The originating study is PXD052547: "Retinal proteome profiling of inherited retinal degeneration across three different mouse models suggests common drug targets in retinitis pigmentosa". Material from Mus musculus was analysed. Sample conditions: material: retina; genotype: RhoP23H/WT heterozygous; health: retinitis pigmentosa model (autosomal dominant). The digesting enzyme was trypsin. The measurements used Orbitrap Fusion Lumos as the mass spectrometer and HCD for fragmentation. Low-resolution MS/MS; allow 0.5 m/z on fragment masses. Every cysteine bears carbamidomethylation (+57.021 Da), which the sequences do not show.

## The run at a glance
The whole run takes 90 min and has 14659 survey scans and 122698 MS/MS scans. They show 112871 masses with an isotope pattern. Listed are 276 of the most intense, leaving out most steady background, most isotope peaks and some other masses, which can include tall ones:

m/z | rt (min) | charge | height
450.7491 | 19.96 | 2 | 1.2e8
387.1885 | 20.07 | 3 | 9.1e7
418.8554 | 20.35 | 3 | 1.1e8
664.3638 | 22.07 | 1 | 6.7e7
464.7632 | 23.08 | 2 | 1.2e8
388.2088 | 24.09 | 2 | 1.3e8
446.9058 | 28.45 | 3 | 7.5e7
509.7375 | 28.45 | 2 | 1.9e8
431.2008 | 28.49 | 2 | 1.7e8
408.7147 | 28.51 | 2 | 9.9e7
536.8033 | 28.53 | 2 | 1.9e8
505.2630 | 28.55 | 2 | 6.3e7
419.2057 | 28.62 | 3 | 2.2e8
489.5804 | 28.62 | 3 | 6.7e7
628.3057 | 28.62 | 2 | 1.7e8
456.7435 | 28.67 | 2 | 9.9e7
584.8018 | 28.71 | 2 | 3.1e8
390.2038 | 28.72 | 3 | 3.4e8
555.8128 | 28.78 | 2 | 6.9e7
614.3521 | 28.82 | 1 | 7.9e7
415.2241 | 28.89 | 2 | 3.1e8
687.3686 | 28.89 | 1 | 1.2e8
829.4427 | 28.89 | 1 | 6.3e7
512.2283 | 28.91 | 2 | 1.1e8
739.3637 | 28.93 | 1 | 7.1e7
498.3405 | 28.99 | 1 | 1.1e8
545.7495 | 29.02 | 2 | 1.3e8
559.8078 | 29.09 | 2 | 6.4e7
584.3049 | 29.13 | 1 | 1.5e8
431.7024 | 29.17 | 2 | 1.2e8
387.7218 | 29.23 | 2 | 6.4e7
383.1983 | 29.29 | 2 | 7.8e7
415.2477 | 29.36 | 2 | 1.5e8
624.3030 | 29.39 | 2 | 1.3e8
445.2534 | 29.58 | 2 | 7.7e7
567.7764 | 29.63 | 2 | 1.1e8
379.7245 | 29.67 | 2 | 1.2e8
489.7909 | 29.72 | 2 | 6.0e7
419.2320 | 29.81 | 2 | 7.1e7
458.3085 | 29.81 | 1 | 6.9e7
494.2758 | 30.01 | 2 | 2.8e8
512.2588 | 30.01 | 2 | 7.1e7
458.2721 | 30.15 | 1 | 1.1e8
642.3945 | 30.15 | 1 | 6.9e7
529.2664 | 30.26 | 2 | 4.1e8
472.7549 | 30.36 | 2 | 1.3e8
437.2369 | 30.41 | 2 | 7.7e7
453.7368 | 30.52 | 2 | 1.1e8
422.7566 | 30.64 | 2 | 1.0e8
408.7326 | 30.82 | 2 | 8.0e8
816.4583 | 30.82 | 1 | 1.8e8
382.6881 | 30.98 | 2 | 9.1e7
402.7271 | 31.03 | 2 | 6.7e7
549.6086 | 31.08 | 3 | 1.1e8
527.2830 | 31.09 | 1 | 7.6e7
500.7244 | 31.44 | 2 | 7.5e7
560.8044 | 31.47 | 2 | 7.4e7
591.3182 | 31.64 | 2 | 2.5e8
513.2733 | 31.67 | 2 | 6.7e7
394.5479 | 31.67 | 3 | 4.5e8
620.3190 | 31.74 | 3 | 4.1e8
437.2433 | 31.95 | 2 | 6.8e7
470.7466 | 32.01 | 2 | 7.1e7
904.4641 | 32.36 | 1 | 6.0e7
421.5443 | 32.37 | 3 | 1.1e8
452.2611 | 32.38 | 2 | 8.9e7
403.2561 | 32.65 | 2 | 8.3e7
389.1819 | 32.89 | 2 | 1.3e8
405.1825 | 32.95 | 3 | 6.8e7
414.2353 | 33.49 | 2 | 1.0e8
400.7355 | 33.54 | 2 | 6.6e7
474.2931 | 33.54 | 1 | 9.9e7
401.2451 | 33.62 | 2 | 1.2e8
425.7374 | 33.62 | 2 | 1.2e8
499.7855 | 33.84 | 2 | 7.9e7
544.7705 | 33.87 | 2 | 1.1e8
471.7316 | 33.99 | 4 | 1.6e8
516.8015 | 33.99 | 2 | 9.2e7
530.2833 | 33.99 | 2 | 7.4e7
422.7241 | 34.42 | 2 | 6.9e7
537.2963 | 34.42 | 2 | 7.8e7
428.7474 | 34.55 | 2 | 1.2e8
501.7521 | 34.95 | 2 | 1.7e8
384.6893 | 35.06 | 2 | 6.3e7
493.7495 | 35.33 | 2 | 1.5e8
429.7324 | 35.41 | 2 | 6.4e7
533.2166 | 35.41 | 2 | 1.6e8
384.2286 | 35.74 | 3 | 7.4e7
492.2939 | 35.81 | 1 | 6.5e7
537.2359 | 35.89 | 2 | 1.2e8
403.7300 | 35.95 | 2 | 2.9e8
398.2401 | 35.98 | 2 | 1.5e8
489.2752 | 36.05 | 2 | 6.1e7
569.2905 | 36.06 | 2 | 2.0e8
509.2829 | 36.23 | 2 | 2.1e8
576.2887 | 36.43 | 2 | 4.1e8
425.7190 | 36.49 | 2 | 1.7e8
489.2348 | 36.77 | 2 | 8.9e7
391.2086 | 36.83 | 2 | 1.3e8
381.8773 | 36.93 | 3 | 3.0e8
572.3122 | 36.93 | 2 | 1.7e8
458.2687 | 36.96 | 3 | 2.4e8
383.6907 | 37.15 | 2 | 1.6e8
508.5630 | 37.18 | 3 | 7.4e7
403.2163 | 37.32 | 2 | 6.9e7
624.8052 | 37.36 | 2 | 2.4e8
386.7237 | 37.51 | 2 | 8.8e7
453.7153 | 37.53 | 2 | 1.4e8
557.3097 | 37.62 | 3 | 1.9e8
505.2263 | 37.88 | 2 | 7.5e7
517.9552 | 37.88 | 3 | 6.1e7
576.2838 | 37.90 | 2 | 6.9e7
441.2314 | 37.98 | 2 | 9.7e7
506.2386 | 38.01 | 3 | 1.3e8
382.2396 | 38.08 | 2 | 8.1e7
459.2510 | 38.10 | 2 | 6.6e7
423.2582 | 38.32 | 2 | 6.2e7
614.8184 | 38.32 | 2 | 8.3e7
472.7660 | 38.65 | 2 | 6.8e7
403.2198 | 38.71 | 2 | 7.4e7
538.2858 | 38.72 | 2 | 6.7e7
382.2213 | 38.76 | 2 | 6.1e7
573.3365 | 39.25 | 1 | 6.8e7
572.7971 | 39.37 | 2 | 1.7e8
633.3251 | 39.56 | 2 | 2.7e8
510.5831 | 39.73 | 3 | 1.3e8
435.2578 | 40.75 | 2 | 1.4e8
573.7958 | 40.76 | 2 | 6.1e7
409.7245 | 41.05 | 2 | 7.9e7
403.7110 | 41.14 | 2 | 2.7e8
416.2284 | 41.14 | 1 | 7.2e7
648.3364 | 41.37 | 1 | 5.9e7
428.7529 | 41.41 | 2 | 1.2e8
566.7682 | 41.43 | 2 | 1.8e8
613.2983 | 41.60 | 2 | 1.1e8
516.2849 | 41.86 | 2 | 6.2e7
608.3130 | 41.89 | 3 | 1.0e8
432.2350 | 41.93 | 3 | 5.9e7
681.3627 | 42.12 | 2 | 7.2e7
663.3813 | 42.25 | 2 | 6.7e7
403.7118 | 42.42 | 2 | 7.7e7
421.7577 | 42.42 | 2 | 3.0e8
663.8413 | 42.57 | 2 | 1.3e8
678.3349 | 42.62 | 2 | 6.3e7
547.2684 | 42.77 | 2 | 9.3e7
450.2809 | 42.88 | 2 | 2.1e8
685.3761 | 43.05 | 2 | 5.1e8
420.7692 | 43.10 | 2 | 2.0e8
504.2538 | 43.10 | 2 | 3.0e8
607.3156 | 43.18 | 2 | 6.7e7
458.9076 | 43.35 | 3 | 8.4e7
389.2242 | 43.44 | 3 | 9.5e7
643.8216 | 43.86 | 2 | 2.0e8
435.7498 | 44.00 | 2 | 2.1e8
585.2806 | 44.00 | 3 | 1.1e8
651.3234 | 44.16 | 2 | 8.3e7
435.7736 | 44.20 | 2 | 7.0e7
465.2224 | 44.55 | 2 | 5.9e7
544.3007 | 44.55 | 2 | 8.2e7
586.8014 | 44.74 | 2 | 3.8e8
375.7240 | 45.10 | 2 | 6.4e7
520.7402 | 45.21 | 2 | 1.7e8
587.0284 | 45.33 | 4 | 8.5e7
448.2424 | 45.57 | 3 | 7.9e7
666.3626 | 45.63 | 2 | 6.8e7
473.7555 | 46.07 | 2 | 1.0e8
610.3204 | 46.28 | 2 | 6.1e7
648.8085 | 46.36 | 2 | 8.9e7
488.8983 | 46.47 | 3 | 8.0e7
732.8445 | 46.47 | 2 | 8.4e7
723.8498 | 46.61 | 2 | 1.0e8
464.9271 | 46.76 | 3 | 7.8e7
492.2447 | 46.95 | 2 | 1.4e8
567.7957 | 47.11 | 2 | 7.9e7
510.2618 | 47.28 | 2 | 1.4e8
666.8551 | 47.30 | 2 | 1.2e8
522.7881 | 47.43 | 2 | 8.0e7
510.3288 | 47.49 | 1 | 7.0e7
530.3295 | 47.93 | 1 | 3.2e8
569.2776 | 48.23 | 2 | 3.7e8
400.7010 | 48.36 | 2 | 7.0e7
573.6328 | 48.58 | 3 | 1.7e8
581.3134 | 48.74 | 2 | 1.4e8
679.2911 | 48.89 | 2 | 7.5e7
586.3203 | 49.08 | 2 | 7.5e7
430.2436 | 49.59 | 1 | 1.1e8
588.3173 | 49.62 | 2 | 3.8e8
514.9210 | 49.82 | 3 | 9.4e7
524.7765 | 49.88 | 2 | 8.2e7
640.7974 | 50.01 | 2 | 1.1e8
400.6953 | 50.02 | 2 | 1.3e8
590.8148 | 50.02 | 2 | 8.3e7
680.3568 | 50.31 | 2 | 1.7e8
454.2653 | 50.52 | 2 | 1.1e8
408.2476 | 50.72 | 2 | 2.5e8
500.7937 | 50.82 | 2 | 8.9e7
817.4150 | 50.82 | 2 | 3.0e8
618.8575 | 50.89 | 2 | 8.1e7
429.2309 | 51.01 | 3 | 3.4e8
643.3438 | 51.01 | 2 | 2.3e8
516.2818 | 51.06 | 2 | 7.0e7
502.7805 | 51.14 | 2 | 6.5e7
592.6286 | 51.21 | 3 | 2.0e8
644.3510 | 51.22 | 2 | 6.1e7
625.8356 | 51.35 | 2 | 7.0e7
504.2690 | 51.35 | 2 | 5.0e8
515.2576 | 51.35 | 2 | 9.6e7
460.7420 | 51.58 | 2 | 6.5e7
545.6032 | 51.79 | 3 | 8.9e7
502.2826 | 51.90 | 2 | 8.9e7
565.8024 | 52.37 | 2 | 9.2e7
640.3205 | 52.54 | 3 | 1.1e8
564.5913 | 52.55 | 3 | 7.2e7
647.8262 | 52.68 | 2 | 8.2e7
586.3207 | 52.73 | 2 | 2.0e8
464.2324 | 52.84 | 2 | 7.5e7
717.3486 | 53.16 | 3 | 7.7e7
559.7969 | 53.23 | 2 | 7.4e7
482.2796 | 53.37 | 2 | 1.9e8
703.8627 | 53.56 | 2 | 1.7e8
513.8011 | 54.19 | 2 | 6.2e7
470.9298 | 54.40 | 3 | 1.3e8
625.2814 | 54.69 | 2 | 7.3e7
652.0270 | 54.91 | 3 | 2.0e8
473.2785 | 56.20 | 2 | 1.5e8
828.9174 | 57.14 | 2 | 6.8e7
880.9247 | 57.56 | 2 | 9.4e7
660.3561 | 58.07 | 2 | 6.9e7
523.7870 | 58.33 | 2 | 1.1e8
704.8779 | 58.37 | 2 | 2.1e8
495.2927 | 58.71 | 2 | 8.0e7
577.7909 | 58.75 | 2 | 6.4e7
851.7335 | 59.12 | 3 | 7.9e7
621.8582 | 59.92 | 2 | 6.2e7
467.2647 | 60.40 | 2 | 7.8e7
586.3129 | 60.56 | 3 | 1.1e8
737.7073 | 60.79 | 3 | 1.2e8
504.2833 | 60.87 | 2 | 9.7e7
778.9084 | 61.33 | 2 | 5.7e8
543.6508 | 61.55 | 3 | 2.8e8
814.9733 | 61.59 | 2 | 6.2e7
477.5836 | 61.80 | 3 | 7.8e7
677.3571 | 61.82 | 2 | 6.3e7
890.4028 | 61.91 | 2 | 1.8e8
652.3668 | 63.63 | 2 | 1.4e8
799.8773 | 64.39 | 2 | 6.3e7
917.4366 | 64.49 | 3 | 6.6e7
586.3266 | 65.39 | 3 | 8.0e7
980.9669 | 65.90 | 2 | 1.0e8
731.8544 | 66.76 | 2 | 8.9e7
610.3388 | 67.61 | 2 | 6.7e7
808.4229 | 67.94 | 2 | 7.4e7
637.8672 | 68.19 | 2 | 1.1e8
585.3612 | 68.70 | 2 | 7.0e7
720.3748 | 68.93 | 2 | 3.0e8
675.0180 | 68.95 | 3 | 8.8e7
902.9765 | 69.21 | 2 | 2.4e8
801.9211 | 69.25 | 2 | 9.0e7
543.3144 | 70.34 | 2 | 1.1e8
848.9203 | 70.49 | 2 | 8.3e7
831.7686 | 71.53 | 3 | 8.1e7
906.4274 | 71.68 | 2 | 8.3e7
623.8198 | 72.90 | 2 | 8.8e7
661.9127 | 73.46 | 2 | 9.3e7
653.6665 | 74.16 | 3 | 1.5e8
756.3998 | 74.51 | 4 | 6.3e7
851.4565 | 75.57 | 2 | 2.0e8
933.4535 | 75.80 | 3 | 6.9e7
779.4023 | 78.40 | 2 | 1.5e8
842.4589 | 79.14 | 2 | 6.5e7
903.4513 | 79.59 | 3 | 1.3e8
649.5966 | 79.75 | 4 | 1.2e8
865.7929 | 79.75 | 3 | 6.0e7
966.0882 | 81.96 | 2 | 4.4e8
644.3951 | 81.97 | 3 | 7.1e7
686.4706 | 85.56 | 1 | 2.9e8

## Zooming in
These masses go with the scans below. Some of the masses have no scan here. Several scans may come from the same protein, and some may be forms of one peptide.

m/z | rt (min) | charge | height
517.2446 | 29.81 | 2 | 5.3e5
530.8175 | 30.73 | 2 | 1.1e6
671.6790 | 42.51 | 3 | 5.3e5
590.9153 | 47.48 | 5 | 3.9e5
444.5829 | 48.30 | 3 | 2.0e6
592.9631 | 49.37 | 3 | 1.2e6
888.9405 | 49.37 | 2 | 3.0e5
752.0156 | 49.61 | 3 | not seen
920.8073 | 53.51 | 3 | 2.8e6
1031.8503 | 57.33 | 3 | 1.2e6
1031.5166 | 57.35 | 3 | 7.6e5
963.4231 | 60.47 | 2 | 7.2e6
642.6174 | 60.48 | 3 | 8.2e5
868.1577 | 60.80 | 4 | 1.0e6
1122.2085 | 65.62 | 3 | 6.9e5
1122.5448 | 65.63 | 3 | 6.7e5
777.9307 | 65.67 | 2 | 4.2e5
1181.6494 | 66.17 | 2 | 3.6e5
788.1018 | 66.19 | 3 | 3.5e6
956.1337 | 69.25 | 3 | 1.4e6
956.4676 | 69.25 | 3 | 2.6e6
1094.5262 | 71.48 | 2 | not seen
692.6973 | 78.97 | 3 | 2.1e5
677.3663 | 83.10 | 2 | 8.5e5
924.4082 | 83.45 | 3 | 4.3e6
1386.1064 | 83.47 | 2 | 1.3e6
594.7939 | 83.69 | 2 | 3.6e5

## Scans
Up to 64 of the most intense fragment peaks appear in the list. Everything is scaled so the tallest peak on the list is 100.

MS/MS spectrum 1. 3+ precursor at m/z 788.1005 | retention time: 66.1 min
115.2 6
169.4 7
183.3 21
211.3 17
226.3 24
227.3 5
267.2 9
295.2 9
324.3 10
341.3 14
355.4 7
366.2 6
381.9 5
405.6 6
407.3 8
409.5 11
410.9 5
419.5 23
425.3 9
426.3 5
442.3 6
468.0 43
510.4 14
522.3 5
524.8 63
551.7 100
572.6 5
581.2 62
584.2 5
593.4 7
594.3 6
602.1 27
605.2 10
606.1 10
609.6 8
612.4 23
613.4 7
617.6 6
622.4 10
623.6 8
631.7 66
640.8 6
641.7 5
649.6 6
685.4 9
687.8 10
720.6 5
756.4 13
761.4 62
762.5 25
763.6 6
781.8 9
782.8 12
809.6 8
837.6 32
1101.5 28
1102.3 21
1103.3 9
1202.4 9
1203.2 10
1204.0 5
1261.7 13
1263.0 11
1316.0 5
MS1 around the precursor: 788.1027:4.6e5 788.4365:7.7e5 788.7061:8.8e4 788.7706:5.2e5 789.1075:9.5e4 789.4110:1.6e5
Candidate sequences:
#1 RPGTLSPQPLLTPQDPAALSFR | 0.99
Protein: Purkinje cell protein 2 (Pcp2, P12660)
Ions assigned:
226.3  a2
355.4  b7^2
409.5  y3
419.5  b8^2
468.0  b9^2
522.3  y4
551.7  y10^2
581.2  b11^2
593.4  y5
602.1  y11^2
612.4  b6
613.4  b6 13C
622.4  b12-H2O^2
631.7  b12^2
761.4  y7
762.5  y7 13C
837.6  b8
1101.5  y10
1102.3  y10 13C
1202.4  y11
1261.7  b12

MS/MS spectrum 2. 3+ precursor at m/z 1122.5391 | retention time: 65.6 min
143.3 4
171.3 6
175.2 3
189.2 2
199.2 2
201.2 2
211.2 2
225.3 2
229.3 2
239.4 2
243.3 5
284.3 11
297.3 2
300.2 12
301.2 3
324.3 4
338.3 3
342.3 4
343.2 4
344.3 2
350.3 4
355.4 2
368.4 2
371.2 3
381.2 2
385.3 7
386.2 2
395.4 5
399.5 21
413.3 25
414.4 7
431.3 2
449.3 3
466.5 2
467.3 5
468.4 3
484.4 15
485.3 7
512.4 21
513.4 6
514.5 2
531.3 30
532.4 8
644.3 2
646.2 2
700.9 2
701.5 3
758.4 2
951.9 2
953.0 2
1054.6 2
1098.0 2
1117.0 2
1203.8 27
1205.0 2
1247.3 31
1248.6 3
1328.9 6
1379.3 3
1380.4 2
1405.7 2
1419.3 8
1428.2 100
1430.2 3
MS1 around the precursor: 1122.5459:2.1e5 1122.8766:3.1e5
Candidate sequences:
#1 LGIEVPTYSPNSSQVYN(deam)DICERPVDSTPAR | 0.55
#2 LGIEVPTYSPNSSQ(deam)VYNDICERPVDSTPAR | 0.30
Protein: Isoform 2 of C-terminal-binding protein 2 (Ctbp2, P56546-2)
Ions assigned, taking the likeliest candidate:
143.3  a2
171.3  b2
175.2  y1
284.3  b3
385.3  a4
413.3  b4
414.4  b4 13C
484.4  a5
512.4  b5
513.4  b5 13C
531.3  y5
532.4  y5 13C
1203.8  y21^2
1247.3  y22^2
1379.3  y24^2

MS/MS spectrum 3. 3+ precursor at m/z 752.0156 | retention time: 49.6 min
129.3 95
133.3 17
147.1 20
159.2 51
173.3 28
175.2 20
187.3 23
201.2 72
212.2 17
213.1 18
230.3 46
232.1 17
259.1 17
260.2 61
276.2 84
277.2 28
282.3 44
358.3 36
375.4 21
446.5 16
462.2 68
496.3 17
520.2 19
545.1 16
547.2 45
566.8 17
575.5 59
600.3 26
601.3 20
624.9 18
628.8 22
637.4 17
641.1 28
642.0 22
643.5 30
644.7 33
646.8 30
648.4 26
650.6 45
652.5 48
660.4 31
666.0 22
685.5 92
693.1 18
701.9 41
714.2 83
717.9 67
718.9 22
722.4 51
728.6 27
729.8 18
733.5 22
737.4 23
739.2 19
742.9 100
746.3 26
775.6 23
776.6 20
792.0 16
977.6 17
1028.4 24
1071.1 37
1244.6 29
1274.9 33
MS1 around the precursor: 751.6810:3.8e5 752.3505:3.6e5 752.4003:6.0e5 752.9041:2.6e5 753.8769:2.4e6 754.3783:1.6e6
Candidate sequences:
#1 ISVCDEDKFGHNEFIGETR with an M+1 precursor | 0.90
Protein: Rabphilin-3A (Rph3a, P47708)
Ions assigned:
173.3  a2
175.2  y1
201.2  b2
259.1  y2-NH3
276.2  y2
282.3  b3-H2O
462.2  y4
575.5  y5
660.4  b17^3
693.1  b12-H2O^2
701.9  b12^2
714.2  y18^3
717.9  y12^2
722.4  y6
775.6  y13^2
977.6  y16^2

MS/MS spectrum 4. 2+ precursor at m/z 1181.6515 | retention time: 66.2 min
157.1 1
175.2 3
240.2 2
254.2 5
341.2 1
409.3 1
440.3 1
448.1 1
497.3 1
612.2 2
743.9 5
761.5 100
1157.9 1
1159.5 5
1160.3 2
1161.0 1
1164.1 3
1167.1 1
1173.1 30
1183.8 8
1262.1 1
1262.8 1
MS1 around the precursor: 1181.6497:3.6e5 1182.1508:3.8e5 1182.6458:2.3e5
Candidate sequences:
#1 RPGTLSPQPLLTPQDPAALSFR | 0.90
Protein: Purkinje cell protein 2 (Pcp2, P12660)
Ions assigned:
175.2  y1
254.2  b2
409.3  y3
743.9  b14^2
761.5  y7
1173.1  prec-H2O^2

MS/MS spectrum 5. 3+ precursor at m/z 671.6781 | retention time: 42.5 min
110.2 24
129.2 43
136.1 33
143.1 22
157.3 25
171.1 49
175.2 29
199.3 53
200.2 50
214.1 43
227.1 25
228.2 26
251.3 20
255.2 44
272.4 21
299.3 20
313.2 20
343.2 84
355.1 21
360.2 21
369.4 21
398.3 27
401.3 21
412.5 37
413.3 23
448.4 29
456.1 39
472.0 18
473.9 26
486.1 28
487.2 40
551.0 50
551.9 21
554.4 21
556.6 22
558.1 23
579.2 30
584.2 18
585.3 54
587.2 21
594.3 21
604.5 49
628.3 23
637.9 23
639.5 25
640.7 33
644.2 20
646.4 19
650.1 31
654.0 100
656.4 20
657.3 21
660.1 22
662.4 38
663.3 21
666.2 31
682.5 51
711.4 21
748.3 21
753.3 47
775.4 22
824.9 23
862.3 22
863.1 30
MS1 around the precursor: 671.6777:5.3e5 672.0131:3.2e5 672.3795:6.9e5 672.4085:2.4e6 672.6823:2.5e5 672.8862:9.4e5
Candidate sequences:
#1 KGPEAAGAAAAQQGGYEIPAR | 0.99
Protein: Kinesin light chain 3 (Klc3, Q91W40)
Ions assigned:
136.1  imm Y
175.2  y1
228.2  y2-H2O
255.2  a3
343.2  y3
412.5  b4 or b10^2
448.4  b11^2
456.1  y4
554.4  b6
585.3  y5
594.3  b7-NH3
682.5  b8
748.3  y6
753.3  b9
862.3  y8

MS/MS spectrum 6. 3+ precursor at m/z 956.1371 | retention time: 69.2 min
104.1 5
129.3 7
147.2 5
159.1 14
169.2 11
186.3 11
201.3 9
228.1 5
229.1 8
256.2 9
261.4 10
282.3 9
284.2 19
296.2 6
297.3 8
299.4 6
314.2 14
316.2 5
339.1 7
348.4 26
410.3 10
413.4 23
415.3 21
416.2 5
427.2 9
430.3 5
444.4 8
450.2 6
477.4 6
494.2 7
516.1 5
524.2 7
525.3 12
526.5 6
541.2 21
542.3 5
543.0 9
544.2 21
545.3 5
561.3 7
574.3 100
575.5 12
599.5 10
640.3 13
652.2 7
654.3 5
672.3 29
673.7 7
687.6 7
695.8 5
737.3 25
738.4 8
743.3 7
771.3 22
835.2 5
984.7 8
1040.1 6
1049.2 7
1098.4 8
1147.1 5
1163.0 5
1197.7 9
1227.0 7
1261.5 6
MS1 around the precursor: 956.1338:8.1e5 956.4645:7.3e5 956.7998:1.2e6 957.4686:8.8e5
Candidate sequences:
#1 MPWEQVQGQLPALQDTGHLYPESGGK | 0.99
Protein: Isoform 2 of C-terminal-binding protein 2 (Ctbp2, P56546-2) (or a close relative)
Ions assigned:
147.2  y1
159.1  imm W
186.3  y2-H2O
229.1  b2
261.4  y3
348.4  y4
415.3  b3
416.2  b3 13C
477.4  y5
494.2  y9^2
525.3  y15^3
543.0  b9^2
544.2  b4
545.3  b4 13C
574.3  y6
599.5  b10^2
654.3  b5-H2O
672.3  b5
737.3  y7
738.4  y7 13C
771.3  b6
984.7  y19^2
1098.4  y21^2
1147.1  b20^2
1197.7  b10

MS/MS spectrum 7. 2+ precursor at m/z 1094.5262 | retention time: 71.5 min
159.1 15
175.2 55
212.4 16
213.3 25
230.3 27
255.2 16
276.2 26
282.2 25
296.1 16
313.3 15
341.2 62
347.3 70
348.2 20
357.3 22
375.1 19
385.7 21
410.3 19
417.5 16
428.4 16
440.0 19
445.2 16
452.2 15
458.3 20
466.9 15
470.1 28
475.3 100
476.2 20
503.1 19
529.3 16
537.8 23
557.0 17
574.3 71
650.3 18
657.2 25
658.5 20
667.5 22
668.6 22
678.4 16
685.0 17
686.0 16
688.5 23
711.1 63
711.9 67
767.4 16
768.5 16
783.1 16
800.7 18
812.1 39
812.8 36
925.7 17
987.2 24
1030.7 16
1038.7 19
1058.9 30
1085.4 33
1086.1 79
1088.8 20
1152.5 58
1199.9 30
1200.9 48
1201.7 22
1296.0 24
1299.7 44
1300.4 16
Candidate sequences:
#1 AGSPDQEGFFNLLTHVQGDR | 0.99
Protein: Purkinje cell protein 2 (Pcp2, P12660)
Ions assigned:
175.2  y1
313.3  b4
347.3  y3
410.3  b5-H2O
428.4  b5
458.3  y4-NH3
475.3  y4
476.2  y4 13C
574.3  y5
650.3  y11^2
657.2  a7
667.5  b7-H2O
925.7  y8
987.2  y17^2
1030.7  y18^2
1038.7  y9
1058.9  y19^2
1085.4  prec-H2O^2
1152.5  y10
1299.7  y11

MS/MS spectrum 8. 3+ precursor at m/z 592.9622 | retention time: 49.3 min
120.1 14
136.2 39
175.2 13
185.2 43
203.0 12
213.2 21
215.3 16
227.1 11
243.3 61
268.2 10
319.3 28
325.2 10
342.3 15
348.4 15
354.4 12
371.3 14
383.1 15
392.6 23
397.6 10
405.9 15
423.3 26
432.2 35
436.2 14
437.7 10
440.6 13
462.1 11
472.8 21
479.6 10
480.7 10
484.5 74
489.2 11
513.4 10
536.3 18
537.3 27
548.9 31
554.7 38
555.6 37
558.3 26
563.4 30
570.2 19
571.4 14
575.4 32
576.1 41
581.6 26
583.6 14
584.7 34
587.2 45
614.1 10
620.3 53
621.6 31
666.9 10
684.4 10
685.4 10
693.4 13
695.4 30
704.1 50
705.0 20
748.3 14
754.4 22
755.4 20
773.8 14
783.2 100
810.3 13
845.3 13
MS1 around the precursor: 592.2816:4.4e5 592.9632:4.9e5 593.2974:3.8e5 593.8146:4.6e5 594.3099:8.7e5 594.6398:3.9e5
Candidate sequences:
#1 DPGTSRPVPSYGMLGSR | 0.99
Protein: Isoform 2 of C-terminal-binding protein 2 (Ctbp2, P56546-2) (or a close relative)
Ions assigned:
136.2  imm Y
175.2  y1
185.2  a2
213.2  b2
319.3  y3
371.3  b4
405.9  b8^2
432.2  y4
484.5  y9^2
554.7  y16^3
563.4  y5
587.2  prec-H2O^3
614.1  b6
620.3  y6
693.4  b7-H2O
704.1  y13^2
754.4  y14^2
783.2  y7 or y15^2
810.3  b8

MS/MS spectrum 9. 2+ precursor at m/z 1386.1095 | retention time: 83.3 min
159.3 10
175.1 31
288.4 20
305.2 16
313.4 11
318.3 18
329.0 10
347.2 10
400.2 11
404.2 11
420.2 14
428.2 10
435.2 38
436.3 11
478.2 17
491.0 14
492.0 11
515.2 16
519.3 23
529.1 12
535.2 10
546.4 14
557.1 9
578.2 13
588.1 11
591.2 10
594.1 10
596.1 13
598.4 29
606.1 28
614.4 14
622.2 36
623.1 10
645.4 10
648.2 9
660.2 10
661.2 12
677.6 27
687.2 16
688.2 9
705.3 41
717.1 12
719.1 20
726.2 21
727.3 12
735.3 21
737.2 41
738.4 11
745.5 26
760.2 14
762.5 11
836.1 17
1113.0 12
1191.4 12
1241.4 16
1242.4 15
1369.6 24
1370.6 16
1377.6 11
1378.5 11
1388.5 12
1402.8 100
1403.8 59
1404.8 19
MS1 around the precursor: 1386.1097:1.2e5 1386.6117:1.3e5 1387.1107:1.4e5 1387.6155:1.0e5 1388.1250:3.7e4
Candidate sequences:
#1 VDSGCWMLYEQPNFTGCQYFLR | 0.99
Protein: Gamma-crystallin D (Crygd, P04342)
Ions assigned:
159.3  imm W
175.1  y1
288.4  y2
435.2  y3
436.3  y3 13C
519.3  b5
598.4  y4
687.2  b6-H2O
688.2  b6-H2O 13C
705.3  b6
726.2  y5
727.3  y5 13C
836.1  b7
1191.4  y9
1241.4  b10
1242.4  b10 13C
1369.6  b11
1370.6  b11 13C
1402.8  y11
1403.8  y11 13C

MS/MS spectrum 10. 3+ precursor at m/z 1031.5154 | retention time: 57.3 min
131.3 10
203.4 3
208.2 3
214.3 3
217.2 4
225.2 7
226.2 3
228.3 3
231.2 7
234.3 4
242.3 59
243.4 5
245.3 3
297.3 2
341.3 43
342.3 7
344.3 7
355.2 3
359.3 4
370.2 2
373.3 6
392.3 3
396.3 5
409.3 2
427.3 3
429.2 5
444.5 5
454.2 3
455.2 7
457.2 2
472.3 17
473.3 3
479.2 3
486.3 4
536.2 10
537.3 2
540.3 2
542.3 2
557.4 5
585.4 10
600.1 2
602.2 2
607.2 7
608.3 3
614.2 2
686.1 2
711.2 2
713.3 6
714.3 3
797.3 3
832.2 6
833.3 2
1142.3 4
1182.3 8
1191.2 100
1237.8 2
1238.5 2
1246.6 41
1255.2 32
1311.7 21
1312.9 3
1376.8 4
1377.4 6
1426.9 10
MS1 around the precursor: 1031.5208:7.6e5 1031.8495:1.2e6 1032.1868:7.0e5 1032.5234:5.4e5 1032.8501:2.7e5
Candidate sequences:
#1 LQVMIQPSEDIVRPENGPEQPQAGSSASK | 0.90
Protein: Sodium- and chloride-dependent GABA transporter 1 (Slc6a1, P31648)
Ions assigned:
214.3  a2
225.2  b2-NH3
234.3  y2
242.3  b2
341.3  b3
392.3  y4
454.2  b4-H2O
455.2  b4-NH3
472.3  b4
473.3  b4 13C
479.2  y5
536.2  y6
537.3  y6 13C
557.4  a5
585.4  b5
607.2  y7
608.3  y7 13C
713.3  b6
714.3  b6 13C
832.2  y9
833.3  y9 13C
1142.3  y22^2
1376.8  y26^2

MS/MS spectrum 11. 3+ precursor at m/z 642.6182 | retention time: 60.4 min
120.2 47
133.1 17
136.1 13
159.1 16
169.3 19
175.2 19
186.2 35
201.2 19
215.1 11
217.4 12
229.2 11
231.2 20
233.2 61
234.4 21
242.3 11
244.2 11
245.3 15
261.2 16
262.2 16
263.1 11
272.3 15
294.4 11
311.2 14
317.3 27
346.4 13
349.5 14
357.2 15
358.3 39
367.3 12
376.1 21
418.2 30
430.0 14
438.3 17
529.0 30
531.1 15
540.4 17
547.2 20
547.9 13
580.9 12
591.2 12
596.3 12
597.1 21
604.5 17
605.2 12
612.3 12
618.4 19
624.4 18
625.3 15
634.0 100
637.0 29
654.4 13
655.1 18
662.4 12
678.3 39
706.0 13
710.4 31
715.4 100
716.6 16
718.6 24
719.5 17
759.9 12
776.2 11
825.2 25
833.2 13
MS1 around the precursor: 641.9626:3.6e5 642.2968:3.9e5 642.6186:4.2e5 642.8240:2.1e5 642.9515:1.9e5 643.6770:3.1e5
Candidate sequences:
#1 GQMIEFTEDCPSLQDR | 0.99
Protein: Gamma-crystallin D (Crygd, P04342)
Ions assigned:
120.2  imm F
175.2  y1
186.2  b2
272.3  y2-H2O
317.3  b3
358.3  y6^2
418.2  y3
618.4  y5
637.0  prec-H2O^3
655.1  b11^2
715.4  y6
716.6  y6 13C

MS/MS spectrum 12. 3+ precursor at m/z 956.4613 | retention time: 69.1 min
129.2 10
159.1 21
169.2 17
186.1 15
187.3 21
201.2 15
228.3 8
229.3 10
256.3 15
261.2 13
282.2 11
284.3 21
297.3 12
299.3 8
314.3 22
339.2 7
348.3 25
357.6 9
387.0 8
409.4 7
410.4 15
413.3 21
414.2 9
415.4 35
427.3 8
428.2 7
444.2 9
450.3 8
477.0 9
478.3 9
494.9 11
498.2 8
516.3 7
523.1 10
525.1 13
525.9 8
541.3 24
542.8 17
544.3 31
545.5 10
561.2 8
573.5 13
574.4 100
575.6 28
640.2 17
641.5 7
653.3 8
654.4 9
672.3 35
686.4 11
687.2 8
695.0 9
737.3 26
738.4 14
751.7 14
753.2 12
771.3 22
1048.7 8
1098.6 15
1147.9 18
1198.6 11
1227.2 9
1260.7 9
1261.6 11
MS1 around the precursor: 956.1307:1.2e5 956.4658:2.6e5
Candidate sequences:
#1 MPWEQVQGQ(deam)LPALQDTGHLYPESGGK | 0.40
#2 MPWEQVQGQLPALQ(deam)DTGHLYPESGGK | 0.25
#3 MPWEQVQ(deam)GQLPALQDTGHLYPESGGK | 0.20
Protein: Isoform 2 of C-terminal-binding protein 2 (Ctbp2, P56546-2) (or a close relative)
Ions assigned, taking the likeliest candidate:
129.2  y1-H2O
159.1  imm W
186.1  y2-H2O
187.3  y2-NH3
201.2  a2
229.3  b2
261.2  y3
348.3  y4
415.4  b3
516.3  a4
523.1  y10^2
525.1  y15^3
544.3  b4
545.5  b4 13C
573.5  y11^2
574.4  y6
654.4  b5-H2O
672.3  b5
695.0  y13^2
737.3  y7
738.4  y7 13C
751.7  y14^2
771.3  b6
1098.6  y21^2
1147.9  b20^2
1198.6  b10
1227.2  y23^2
1260.7  y12

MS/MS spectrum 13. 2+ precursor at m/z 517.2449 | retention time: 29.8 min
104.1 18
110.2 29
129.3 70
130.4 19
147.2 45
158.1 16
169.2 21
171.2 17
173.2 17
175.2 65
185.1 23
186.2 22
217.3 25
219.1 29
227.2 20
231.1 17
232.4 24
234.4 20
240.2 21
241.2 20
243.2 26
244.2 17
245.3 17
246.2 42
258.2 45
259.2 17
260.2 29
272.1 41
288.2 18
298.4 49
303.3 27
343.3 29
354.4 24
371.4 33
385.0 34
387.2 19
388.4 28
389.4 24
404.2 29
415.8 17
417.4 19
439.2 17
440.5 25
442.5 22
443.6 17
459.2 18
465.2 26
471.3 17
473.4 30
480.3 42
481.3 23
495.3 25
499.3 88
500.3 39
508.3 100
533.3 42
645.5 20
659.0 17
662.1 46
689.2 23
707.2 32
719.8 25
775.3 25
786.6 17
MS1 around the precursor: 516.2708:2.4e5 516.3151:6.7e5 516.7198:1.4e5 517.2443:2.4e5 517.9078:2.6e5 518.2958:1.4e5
Candidate sequences:
#1 EELEETQR | 0.99
Protein: Kinesin light chain 3 (Klc3, Q91W40)
Ions assigned:
158.1  y1-NH3
175.2  y1
231.1  a2
303.3  y2
354.4  b3-H2O
387.2  y3-NH3
388.4  y6^2
404.2  y3
508.3  prec-H2O^2
533.3  y4
662.1  y5
775.3  y6

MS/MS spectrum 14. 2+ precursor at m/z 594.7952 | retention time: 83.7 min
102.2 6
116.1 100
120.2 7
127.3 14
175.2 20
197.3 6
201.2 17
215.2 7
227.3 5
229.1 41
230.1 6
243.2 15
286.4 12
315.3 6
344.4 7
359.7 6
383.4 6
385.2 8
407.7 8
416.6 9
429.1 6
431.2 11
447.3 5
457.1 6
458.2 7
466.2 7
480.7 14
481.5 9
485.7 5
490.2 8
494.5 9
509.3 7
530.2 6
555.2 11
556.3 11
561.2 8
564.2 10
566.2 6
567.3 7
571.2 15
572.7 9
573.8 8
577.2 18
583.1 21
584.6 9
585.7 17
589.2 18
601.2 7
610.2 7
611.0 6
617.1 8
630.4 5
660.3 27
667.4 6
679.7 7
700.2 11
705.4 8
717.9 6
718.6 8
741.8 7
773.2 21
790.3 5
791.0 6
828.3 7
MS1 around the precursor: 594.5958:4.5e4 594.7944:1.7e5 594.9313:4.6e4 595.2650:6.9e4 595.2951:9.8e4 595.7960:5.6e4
Candidate sequences:
#1 VESDWTIELP | 0.99
Protein: Branched-chain-amino-acid aminotransferase, cytosolic (Bcat1, P24288)
Ions assigned:
116.1  y1
201.2  a2
229.1  y2 or b2
431.2  b4
585.7  prec-H2O^2
700.2  b6-H2O

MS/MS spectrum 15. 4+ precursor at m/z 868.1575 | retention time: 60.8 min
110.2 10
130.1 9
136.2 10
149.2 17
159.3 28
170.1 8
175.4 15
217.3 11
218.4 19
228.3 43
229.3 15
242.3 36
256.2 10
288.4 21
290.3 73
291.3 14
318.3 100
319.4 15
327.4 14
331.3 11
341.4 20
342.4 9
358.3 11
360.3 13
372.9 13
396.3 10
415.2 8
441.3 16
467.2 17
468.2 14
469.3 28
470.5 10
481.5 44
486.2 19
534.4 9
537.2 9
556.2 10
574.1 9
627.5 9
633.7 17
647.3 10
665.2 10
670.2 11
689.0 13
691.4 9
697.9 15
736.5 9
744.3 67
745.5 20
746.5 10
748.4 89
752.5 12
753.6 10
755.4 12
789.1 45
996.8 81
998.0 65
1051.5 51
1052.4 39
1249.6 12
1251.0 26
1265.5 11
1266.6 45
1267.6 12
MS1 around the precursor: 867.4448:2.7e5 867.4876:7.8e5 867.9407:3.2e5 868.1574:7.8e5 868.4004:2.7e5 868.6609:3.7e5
Candidate sequences:
#1 WMYPGDGPLQSNDKEQLQAGWSVHPGAQTDR with an M+1 precursor | 0.80
Protein: Rabphilin-3A (Rph3a, P47708), if the peptide is right
Ions assigned:
110.2  imm H
136.2  imm Y
159.3  imm W
175.4  y1
290.3  y2
318.3  b2
372.9  y7^2
481.5  b3
534.4  y10^2
627.5  y11^2 or y17^3
647.3  y6
691.4  y13^2
744.3  y7
745.5  y7 13C
1051.5  y29^3

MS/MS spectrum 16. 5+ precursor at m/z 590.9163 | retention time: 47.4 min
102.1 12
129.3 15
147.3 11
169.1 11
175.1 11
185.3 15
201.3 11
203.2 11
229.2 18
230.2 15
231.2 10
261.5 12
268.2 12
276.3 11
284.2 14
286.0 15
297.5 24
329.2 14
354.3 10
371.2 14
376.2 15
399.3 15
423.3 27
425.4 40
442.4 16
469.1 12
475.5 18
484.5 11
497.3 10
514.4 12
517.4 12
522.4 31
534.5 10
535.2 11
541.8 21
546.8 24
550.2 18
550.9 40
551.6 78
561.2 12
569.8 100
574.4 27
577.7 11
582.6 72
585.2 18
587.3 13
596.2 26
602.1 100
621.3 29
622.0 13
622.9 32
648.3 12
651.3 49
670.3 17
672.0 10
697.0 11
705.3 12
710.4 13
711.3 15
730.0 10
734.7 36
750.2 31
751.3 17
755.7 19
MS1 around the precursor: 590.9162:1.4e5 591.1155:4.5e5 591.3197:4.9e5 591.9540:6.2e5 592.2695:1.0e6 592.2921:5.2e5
Candidate sequences:
#1 KPGAAPVEPSTLPPVSQSLHTPHSPYQK | 0.95
Protein: Isoform 2 of C-terminal-binding protein 2 (Ctbp2, P56546-2)
Ions assigned:
147.3  y1
354.3  b4
425.4  b5
522.4  b6
535.2  y4
602.1  y16^3
621.3  b7
672.0  b14^2
734.7  y20^3
750.2  b8
751.3  b8 13C

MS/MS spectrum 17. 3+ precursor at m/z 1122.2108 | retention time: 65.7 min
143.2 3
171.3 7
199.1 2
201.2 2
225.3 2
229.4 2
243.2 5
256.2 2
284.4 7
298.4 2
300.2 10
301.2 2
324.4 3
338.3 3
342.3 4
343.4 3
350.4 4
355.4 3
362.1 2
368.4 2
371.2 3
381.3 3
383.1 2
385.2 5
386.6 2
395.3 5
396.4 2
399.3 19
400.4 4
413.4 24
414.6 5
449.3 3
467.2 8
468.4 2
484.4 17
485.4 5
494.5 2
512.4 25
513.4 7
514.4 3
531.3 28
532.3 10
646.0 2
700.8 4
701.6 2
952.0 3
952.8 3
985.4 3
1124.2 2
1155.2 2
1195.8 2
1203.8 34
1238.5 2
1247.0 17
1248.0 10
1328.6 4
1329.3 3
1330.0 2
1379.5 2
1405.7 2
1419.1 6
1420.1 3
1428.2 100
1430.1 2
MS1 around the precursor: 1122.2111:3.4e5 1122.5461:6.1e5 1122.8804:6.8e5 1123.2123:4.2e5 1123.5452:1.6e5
Candidate sequences:
#1 LGIEVPTYSPNSSQVYNDICERPVDSTPAR | 0.90
Protein: Isoform 2 of C-terminal-binding protein 2 (Ctbp2, P56546-2)
Ions assigned:
143.2  a2
171.3  b2
284.4  b3
395.3  b4-H2O
396.4  b4-H2O 13C
413.4  b4
484.4  a5
512.4  b5
531.3  y5
532.3  y5 13C
1247.0  y22^2

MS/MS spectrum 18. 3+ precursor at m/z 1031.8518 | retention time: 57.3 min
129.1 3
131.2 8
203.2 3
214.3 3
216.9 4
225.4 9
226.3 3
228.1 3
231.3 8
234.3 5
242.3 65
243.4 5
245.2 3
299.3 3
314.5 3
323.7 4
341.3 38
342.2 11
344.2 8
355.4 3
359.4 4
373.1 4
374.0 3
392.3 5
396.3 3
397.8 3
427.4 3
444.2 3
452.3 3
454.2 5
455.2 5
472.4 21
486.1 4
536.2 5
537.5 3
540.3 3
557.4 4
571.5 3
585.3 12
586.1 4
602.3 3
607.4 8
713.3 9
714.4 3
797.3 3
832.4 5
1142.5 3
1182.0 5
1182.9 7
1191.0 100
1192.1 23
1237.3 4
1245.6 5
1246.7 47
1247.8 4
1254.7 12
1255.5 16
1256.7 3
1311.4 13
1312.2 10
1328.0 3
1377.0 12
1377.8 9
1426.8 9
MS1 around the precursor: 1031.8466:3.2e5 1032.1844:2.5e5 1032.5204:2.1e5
Against scan 10, the neutral mass is about 1.01 Da heavier. Recurring here: scan 10's b4, b5, b6, y2, y4, y7, y9 and y26^2.
Candidate sequences:
#1 LQVMIQPSEDIVRPEN(deam)GPEQPQAGSSASK | 0.55
#2 LQVMIQPSEDIVRPENGPEQPQAGSSASK with an M+1 precursor | 0.25
#3 LQVMIQPSEDIVRPENGPEQ(deam)PQAGSSASK | 0.05
Protein: Sodium- and chloride-dependent GABA transporter 1 (Slc6a1, P31648)
Ions assigned, taking the likeliest candidate:
129.1  y1-H2O
234.3  y2
242.3  b2
341.3  b3
392.3  y4
454.2  b4-H2O
472.4  b4
557.4  a5
585.3  b5
607.4  y7
713.3  b6
714.4  b6 13C
832.4  y9
1191.0  y23^2
1254.7  b11
1255.5  y24^2
1377.0  y26^2
1426.8  y27^2

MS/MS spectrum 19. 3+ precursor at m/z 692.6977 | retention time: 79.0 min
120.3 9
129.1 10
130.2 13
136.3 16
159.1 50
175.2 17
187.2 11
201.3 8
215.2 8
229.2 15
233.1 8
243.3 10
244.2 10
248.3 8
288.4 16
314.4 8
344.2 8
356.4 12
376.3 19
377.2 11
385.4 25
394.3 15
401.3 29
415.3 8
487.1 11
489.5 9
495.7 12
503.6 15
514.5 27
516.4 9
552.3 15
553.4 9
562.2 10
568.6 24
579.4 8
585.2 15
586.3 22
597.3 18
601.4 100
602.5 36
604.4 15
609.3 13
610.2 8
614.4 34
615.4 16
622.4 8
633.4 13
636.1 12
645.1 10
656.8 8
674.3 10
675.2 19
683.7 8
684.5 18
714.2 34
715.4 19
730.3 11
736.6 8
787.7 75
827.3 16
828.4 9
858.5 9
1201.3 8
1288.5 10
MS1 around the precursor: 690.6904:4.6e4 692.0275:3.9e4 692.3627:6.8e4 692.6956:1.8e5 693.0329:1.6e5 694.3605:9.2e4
Candidate sequences:
#1 KLEENPYDLDAWSILIR with an M+1 precursor | 0.75
#2 KLEEN(deam)PYDLDAWSILIR | 0.15
Protein: Cleavage stimulation factor subunit 3 (Cstf3, Q99LI7)
Ions assigned, taking the likeliest candidate:
136.3  imm Y
159.1  imm W
175.2  y1
201.3  y3^2
288.4  y2
356.4  b6^2
394.3  y6^2
401.3  y3
495.7  b8^2
514.5  y4
597.3  b5-NH3
601.4  y5 or y10^2
609.3  b10^2
614.4  b5
615.4  b5 13C
636.1  b11-H2O^2
645.1  b11^2
787.7  y6
858.5  y7
1288.5  b11

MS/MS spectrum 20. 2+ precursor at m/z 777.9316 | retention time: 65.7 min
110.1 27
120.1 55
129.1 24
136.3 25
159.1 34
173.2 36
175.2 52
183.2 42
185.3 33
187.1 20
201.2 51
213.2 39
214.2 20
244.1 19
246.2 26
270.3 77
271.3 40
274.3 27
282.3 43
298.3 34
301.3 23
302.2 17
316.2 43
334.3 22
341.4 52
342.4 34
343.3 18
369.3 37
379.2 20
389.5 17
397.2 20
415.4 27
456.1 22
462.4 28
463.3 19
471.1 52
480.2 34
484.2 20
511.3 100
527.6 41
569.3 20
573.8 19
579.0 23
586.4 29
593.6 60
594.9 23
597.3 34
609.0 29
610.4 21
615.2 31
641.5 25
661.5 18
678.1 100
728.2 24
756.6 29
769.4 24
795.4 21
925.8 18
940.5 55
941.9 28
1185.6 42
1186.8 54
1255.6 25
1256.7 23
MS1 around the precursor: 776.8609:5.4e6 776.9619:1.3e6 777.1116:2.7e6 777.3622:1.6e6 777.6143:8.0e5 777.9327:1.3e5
Candidate sequences:
#1 VTVN(deam)SLPGFQPIGPK | 0.98
Protein: Purkinje cell protein 2 (Pcp2, P12660)
Ions assigned:
120.1  imm F
129.1  y1-H2O
173.2  a2
183.2  b2-H2O
201.2  b2
244.1  y2
301.3  y3
397.2  b4-H2O or y4-NH3
415.4  b4
471.1  y9^2
484.2  b5-H2O
511.3  y5
527.6  y10^2
597.3  b6-H2O
615.2  b6
678.1  y13^2
940.5  y9
1255.6  y12
1256.7  y12 13C

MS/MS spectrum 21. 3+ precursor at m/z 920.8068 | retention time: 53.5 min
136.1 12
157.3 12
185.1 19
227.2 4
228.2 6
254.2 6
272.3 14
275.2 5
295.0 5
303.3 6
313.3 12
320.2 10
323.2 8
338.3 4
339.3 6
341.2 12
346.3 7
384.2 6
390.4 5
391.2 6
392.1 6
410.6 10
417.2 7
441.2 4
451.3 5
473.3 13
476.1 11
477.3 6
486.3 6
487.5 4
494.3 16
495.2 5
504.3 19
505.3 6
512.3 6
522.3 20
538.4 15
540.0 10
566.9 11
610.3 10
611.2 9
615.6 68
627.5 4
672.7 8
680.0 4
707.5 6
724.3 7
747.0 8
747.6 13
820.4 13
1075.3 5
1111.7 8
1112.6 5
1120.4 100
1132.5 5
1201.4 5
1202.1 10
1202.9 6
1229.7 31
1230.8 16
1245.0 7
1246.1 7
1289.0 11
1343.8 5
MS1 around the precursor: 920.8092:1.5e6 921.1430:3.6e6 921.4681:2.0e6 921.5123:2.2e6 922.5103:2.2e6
Candidate sequences:
#1 LASSYPSQAGVALTANPGPSAPLHSNPR | 0.99
Protein: Isoform 2 of C-terminal-binding protein 2 (Ctbp2, P56546-2)
Ions assigned:
136.1  imm Y
185.1  b2
272.3  y2 or b3
341.2  b4-H2O
473.3  y4
494.3  a5
504.3  b5-H2O
505.3  b5-H2O 13C
522.3  b5
538.4  y10^2
566.9  y11^2 or b12^2
610.3  y5
615.6  y12^2
820.4  y7
1120.4  y23^2
1229.7  y12
1230.8  y12 13C
1289.0  y26^2
1343.8  y13

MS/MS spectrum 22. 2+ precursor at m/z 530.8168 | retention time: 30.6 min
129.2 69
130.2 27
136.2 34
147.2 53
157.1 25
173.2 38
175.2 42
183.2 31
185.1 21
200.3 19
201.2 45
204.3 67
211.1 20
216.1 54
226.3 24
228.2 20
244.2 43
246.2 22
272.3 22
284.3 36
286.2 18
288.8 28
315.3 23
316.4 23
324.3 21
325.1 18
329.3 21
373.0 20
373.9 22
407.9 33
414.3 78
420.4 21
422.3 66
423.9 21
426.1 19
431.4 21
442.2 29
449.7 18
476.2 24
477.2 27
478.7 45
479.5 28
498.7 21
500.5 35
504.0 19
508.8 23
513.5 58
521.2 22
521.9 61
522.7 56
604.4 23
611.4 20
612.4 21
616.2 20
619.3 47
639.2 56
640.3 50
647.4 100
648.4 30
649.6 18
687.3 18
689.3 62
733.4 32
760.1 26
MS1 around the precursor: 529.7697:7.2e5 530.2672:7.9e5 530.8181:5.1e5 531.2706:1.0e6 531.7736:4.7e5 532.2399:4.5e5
Candidate sequences:
#1 RAPPGPAPLGK | 0.99
Protein: Protein MGARP (Mgarp, Q8VI64)
Ions assigned:
129.2  a1
147.2  y1
200.3  a2
204.3  y2
211.1  b2-NH3
228.2  b2
414.3  y4
422.3  b4
521.9  prec-H2O^2
647.4  b7
648.4  b7 13C

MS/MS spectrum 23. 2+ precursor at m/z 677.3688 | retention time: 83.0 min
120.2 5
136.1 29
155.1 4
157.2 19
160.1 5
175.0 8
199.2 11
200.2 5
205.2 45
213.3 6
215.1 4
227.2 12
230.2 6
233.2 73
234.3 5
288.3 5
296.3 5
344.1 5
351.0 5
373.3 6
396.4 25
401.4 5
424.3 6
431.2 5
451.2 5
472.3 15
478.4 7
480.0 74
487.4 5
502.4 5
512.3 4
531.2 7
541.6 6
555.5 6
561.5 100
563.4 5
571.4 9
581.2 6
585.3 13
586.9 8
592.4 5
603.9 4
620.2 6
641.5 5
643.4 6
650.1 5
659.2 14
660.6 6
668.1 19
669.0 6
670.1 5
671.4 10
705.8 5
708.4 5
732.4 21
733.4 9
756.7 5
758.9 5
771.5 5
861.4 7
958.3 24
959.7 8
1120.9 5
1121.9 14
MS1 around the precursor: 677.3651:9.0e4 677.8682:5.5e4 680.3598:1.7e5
Candidate sequences:
#1 TMYPEFLALLR | 0.99
Protein: Isoform 2 of C-terminal-binding protein 2 (Ctbp2, P56546-2)
Ions assigned:
120.2  imm F
136.1  imm Y
157.2  y1-H2O
175.0  y1
205.2  a2
215.1  b2-H2O
233.2  b2
288.3  y2
431.2  y7^2
472.3  y4
480.0  y8^2
561.5  y9^2
585.3  y5
668.1  prec-H2O^2
732.4  y6
733.4  y6 13C
861.4  y7
958.3  y8
1121.9  y9

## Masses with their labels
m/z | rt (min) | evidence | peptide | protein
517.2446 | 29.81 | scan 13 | EELEETQR | Klc3
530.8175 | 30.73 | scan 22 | RAPPGPAPLGK | Mgarp
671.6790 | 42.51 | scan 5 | KGPEAAGAAAAQQGGYEIPAR | Klc3
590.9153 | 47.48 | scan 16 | KPGAAPVEPSTLPPVSQSLHTPHSPYQK | Ctbp2
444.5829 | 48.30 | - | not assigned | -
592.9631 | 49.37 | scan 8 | DPGTSRPVPSYGMLGSR | Ctbp2 (or a close relative)
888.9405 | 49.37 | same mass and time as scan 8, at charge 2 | DPGTSRPVPSYGMLGSR | Ctbp2 (or a close relative)
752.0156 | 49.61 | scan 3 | ISVCDEDKFGHNEFIGETR with an M+1 precursor | Rph3a
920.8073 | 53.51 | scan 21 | LASSYPSQAGVALTANPGPSAPLHSNPR | Ctbp2
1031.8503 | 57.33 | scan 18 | LQVMIQPSEDIVRPEN(deam)GPEQPQAGSSASK (modification uncertain) | Slc6a1
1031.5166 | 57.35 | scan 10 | LQVMIQPSEDIVRPENGPEQPQAGSSASK | Slc6a1
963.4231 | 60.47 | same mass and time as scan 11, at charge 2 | GQMIEFTEDCPSLQDR | Crygd
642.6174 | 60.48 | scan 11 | GQMIEFTEDCPSLQDR | Crygd
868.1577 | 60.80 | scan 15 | WMYPGDGPLQSNDKEQLQAGWSVHPGAQTDR with an M+1 precursor (uncertain) | Rph3a, if the peptide is right
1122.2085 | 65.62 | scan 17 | LGIEVPTYSPNSSQVYNDICERPVDSTPAR | Ctbp2
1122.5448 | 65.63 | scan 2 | LGIEVPTYSPNSSQVYN(deam)DICERPVDSTPAR (site uncertain) | Ctbp2
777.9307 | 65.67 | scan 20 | VTVN(deam)SLPGFQPIGPK | Pcp2
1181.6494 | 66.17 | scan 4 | RPGTLSPQPLLTPQDPAALSFR | Pcp2
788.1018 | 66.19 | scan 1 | RPGTLSPQPLLTPQDPAALSFR | Pcp2
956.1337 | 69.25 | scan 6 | MPWEQVQGQLPALQDTGHLYPESGGK | Ctbp2 (or a close relative)
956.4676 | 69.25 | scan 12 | MPWEQVQGQ(deam)LPALQDTGHLYPESGGK (site uncertain) | Ctbp2 (or a close relative)
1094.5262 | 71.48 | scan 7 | AGSPDQEGFFNLLTHVQGDR | Pcp2
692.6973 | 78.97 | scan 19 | KLEENPYDLDAWSILIR with an M+1 precursor (uncertain) | Cstf3
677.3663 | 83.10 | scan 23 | TMYPEFLALLR | Ctbp2
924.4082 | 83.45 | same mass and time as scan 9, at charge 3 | VDSGCWMLYEQPNFTGCQYFLR | Crygd
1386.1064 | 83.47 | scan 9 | VDSGCWMLYEQPNFTGCQYFLR | Crygd
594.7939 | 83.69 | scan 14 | VESDWTIELP | Bcat1

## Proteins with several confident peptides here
- Scans 1, 4, 7 and 20: 3 peptides of Purkinje cell protein 2 (Pcp2, P12660). These scans cover residues 2-21, 67-81 and 87-108 of its 120 residues.
- Scans 2, 6, 8, 12, 16, 17, 21 and 23: 6 peptides of Isoform 2 of C-terminal-binding protein 2 (Ctbp2, P56546-2). These scans cover residues 121-163, 190-219, 282-292, 452-479 and 516-543 of its 988 residues. 2 of the peptides could also come from a close relative.
- Scans 5 and 13: 2 peptides of Kinesin light chain 3 (Klc3, Q91W40). These scans cover residues 121-128 and 186-206 of its 508 residues.
- Scans 9 and 11: 2 peptides of Gamma-crystallin D (Crygd, P04342). These scans cover residues 38-59 and 100-115 of its 174 residues.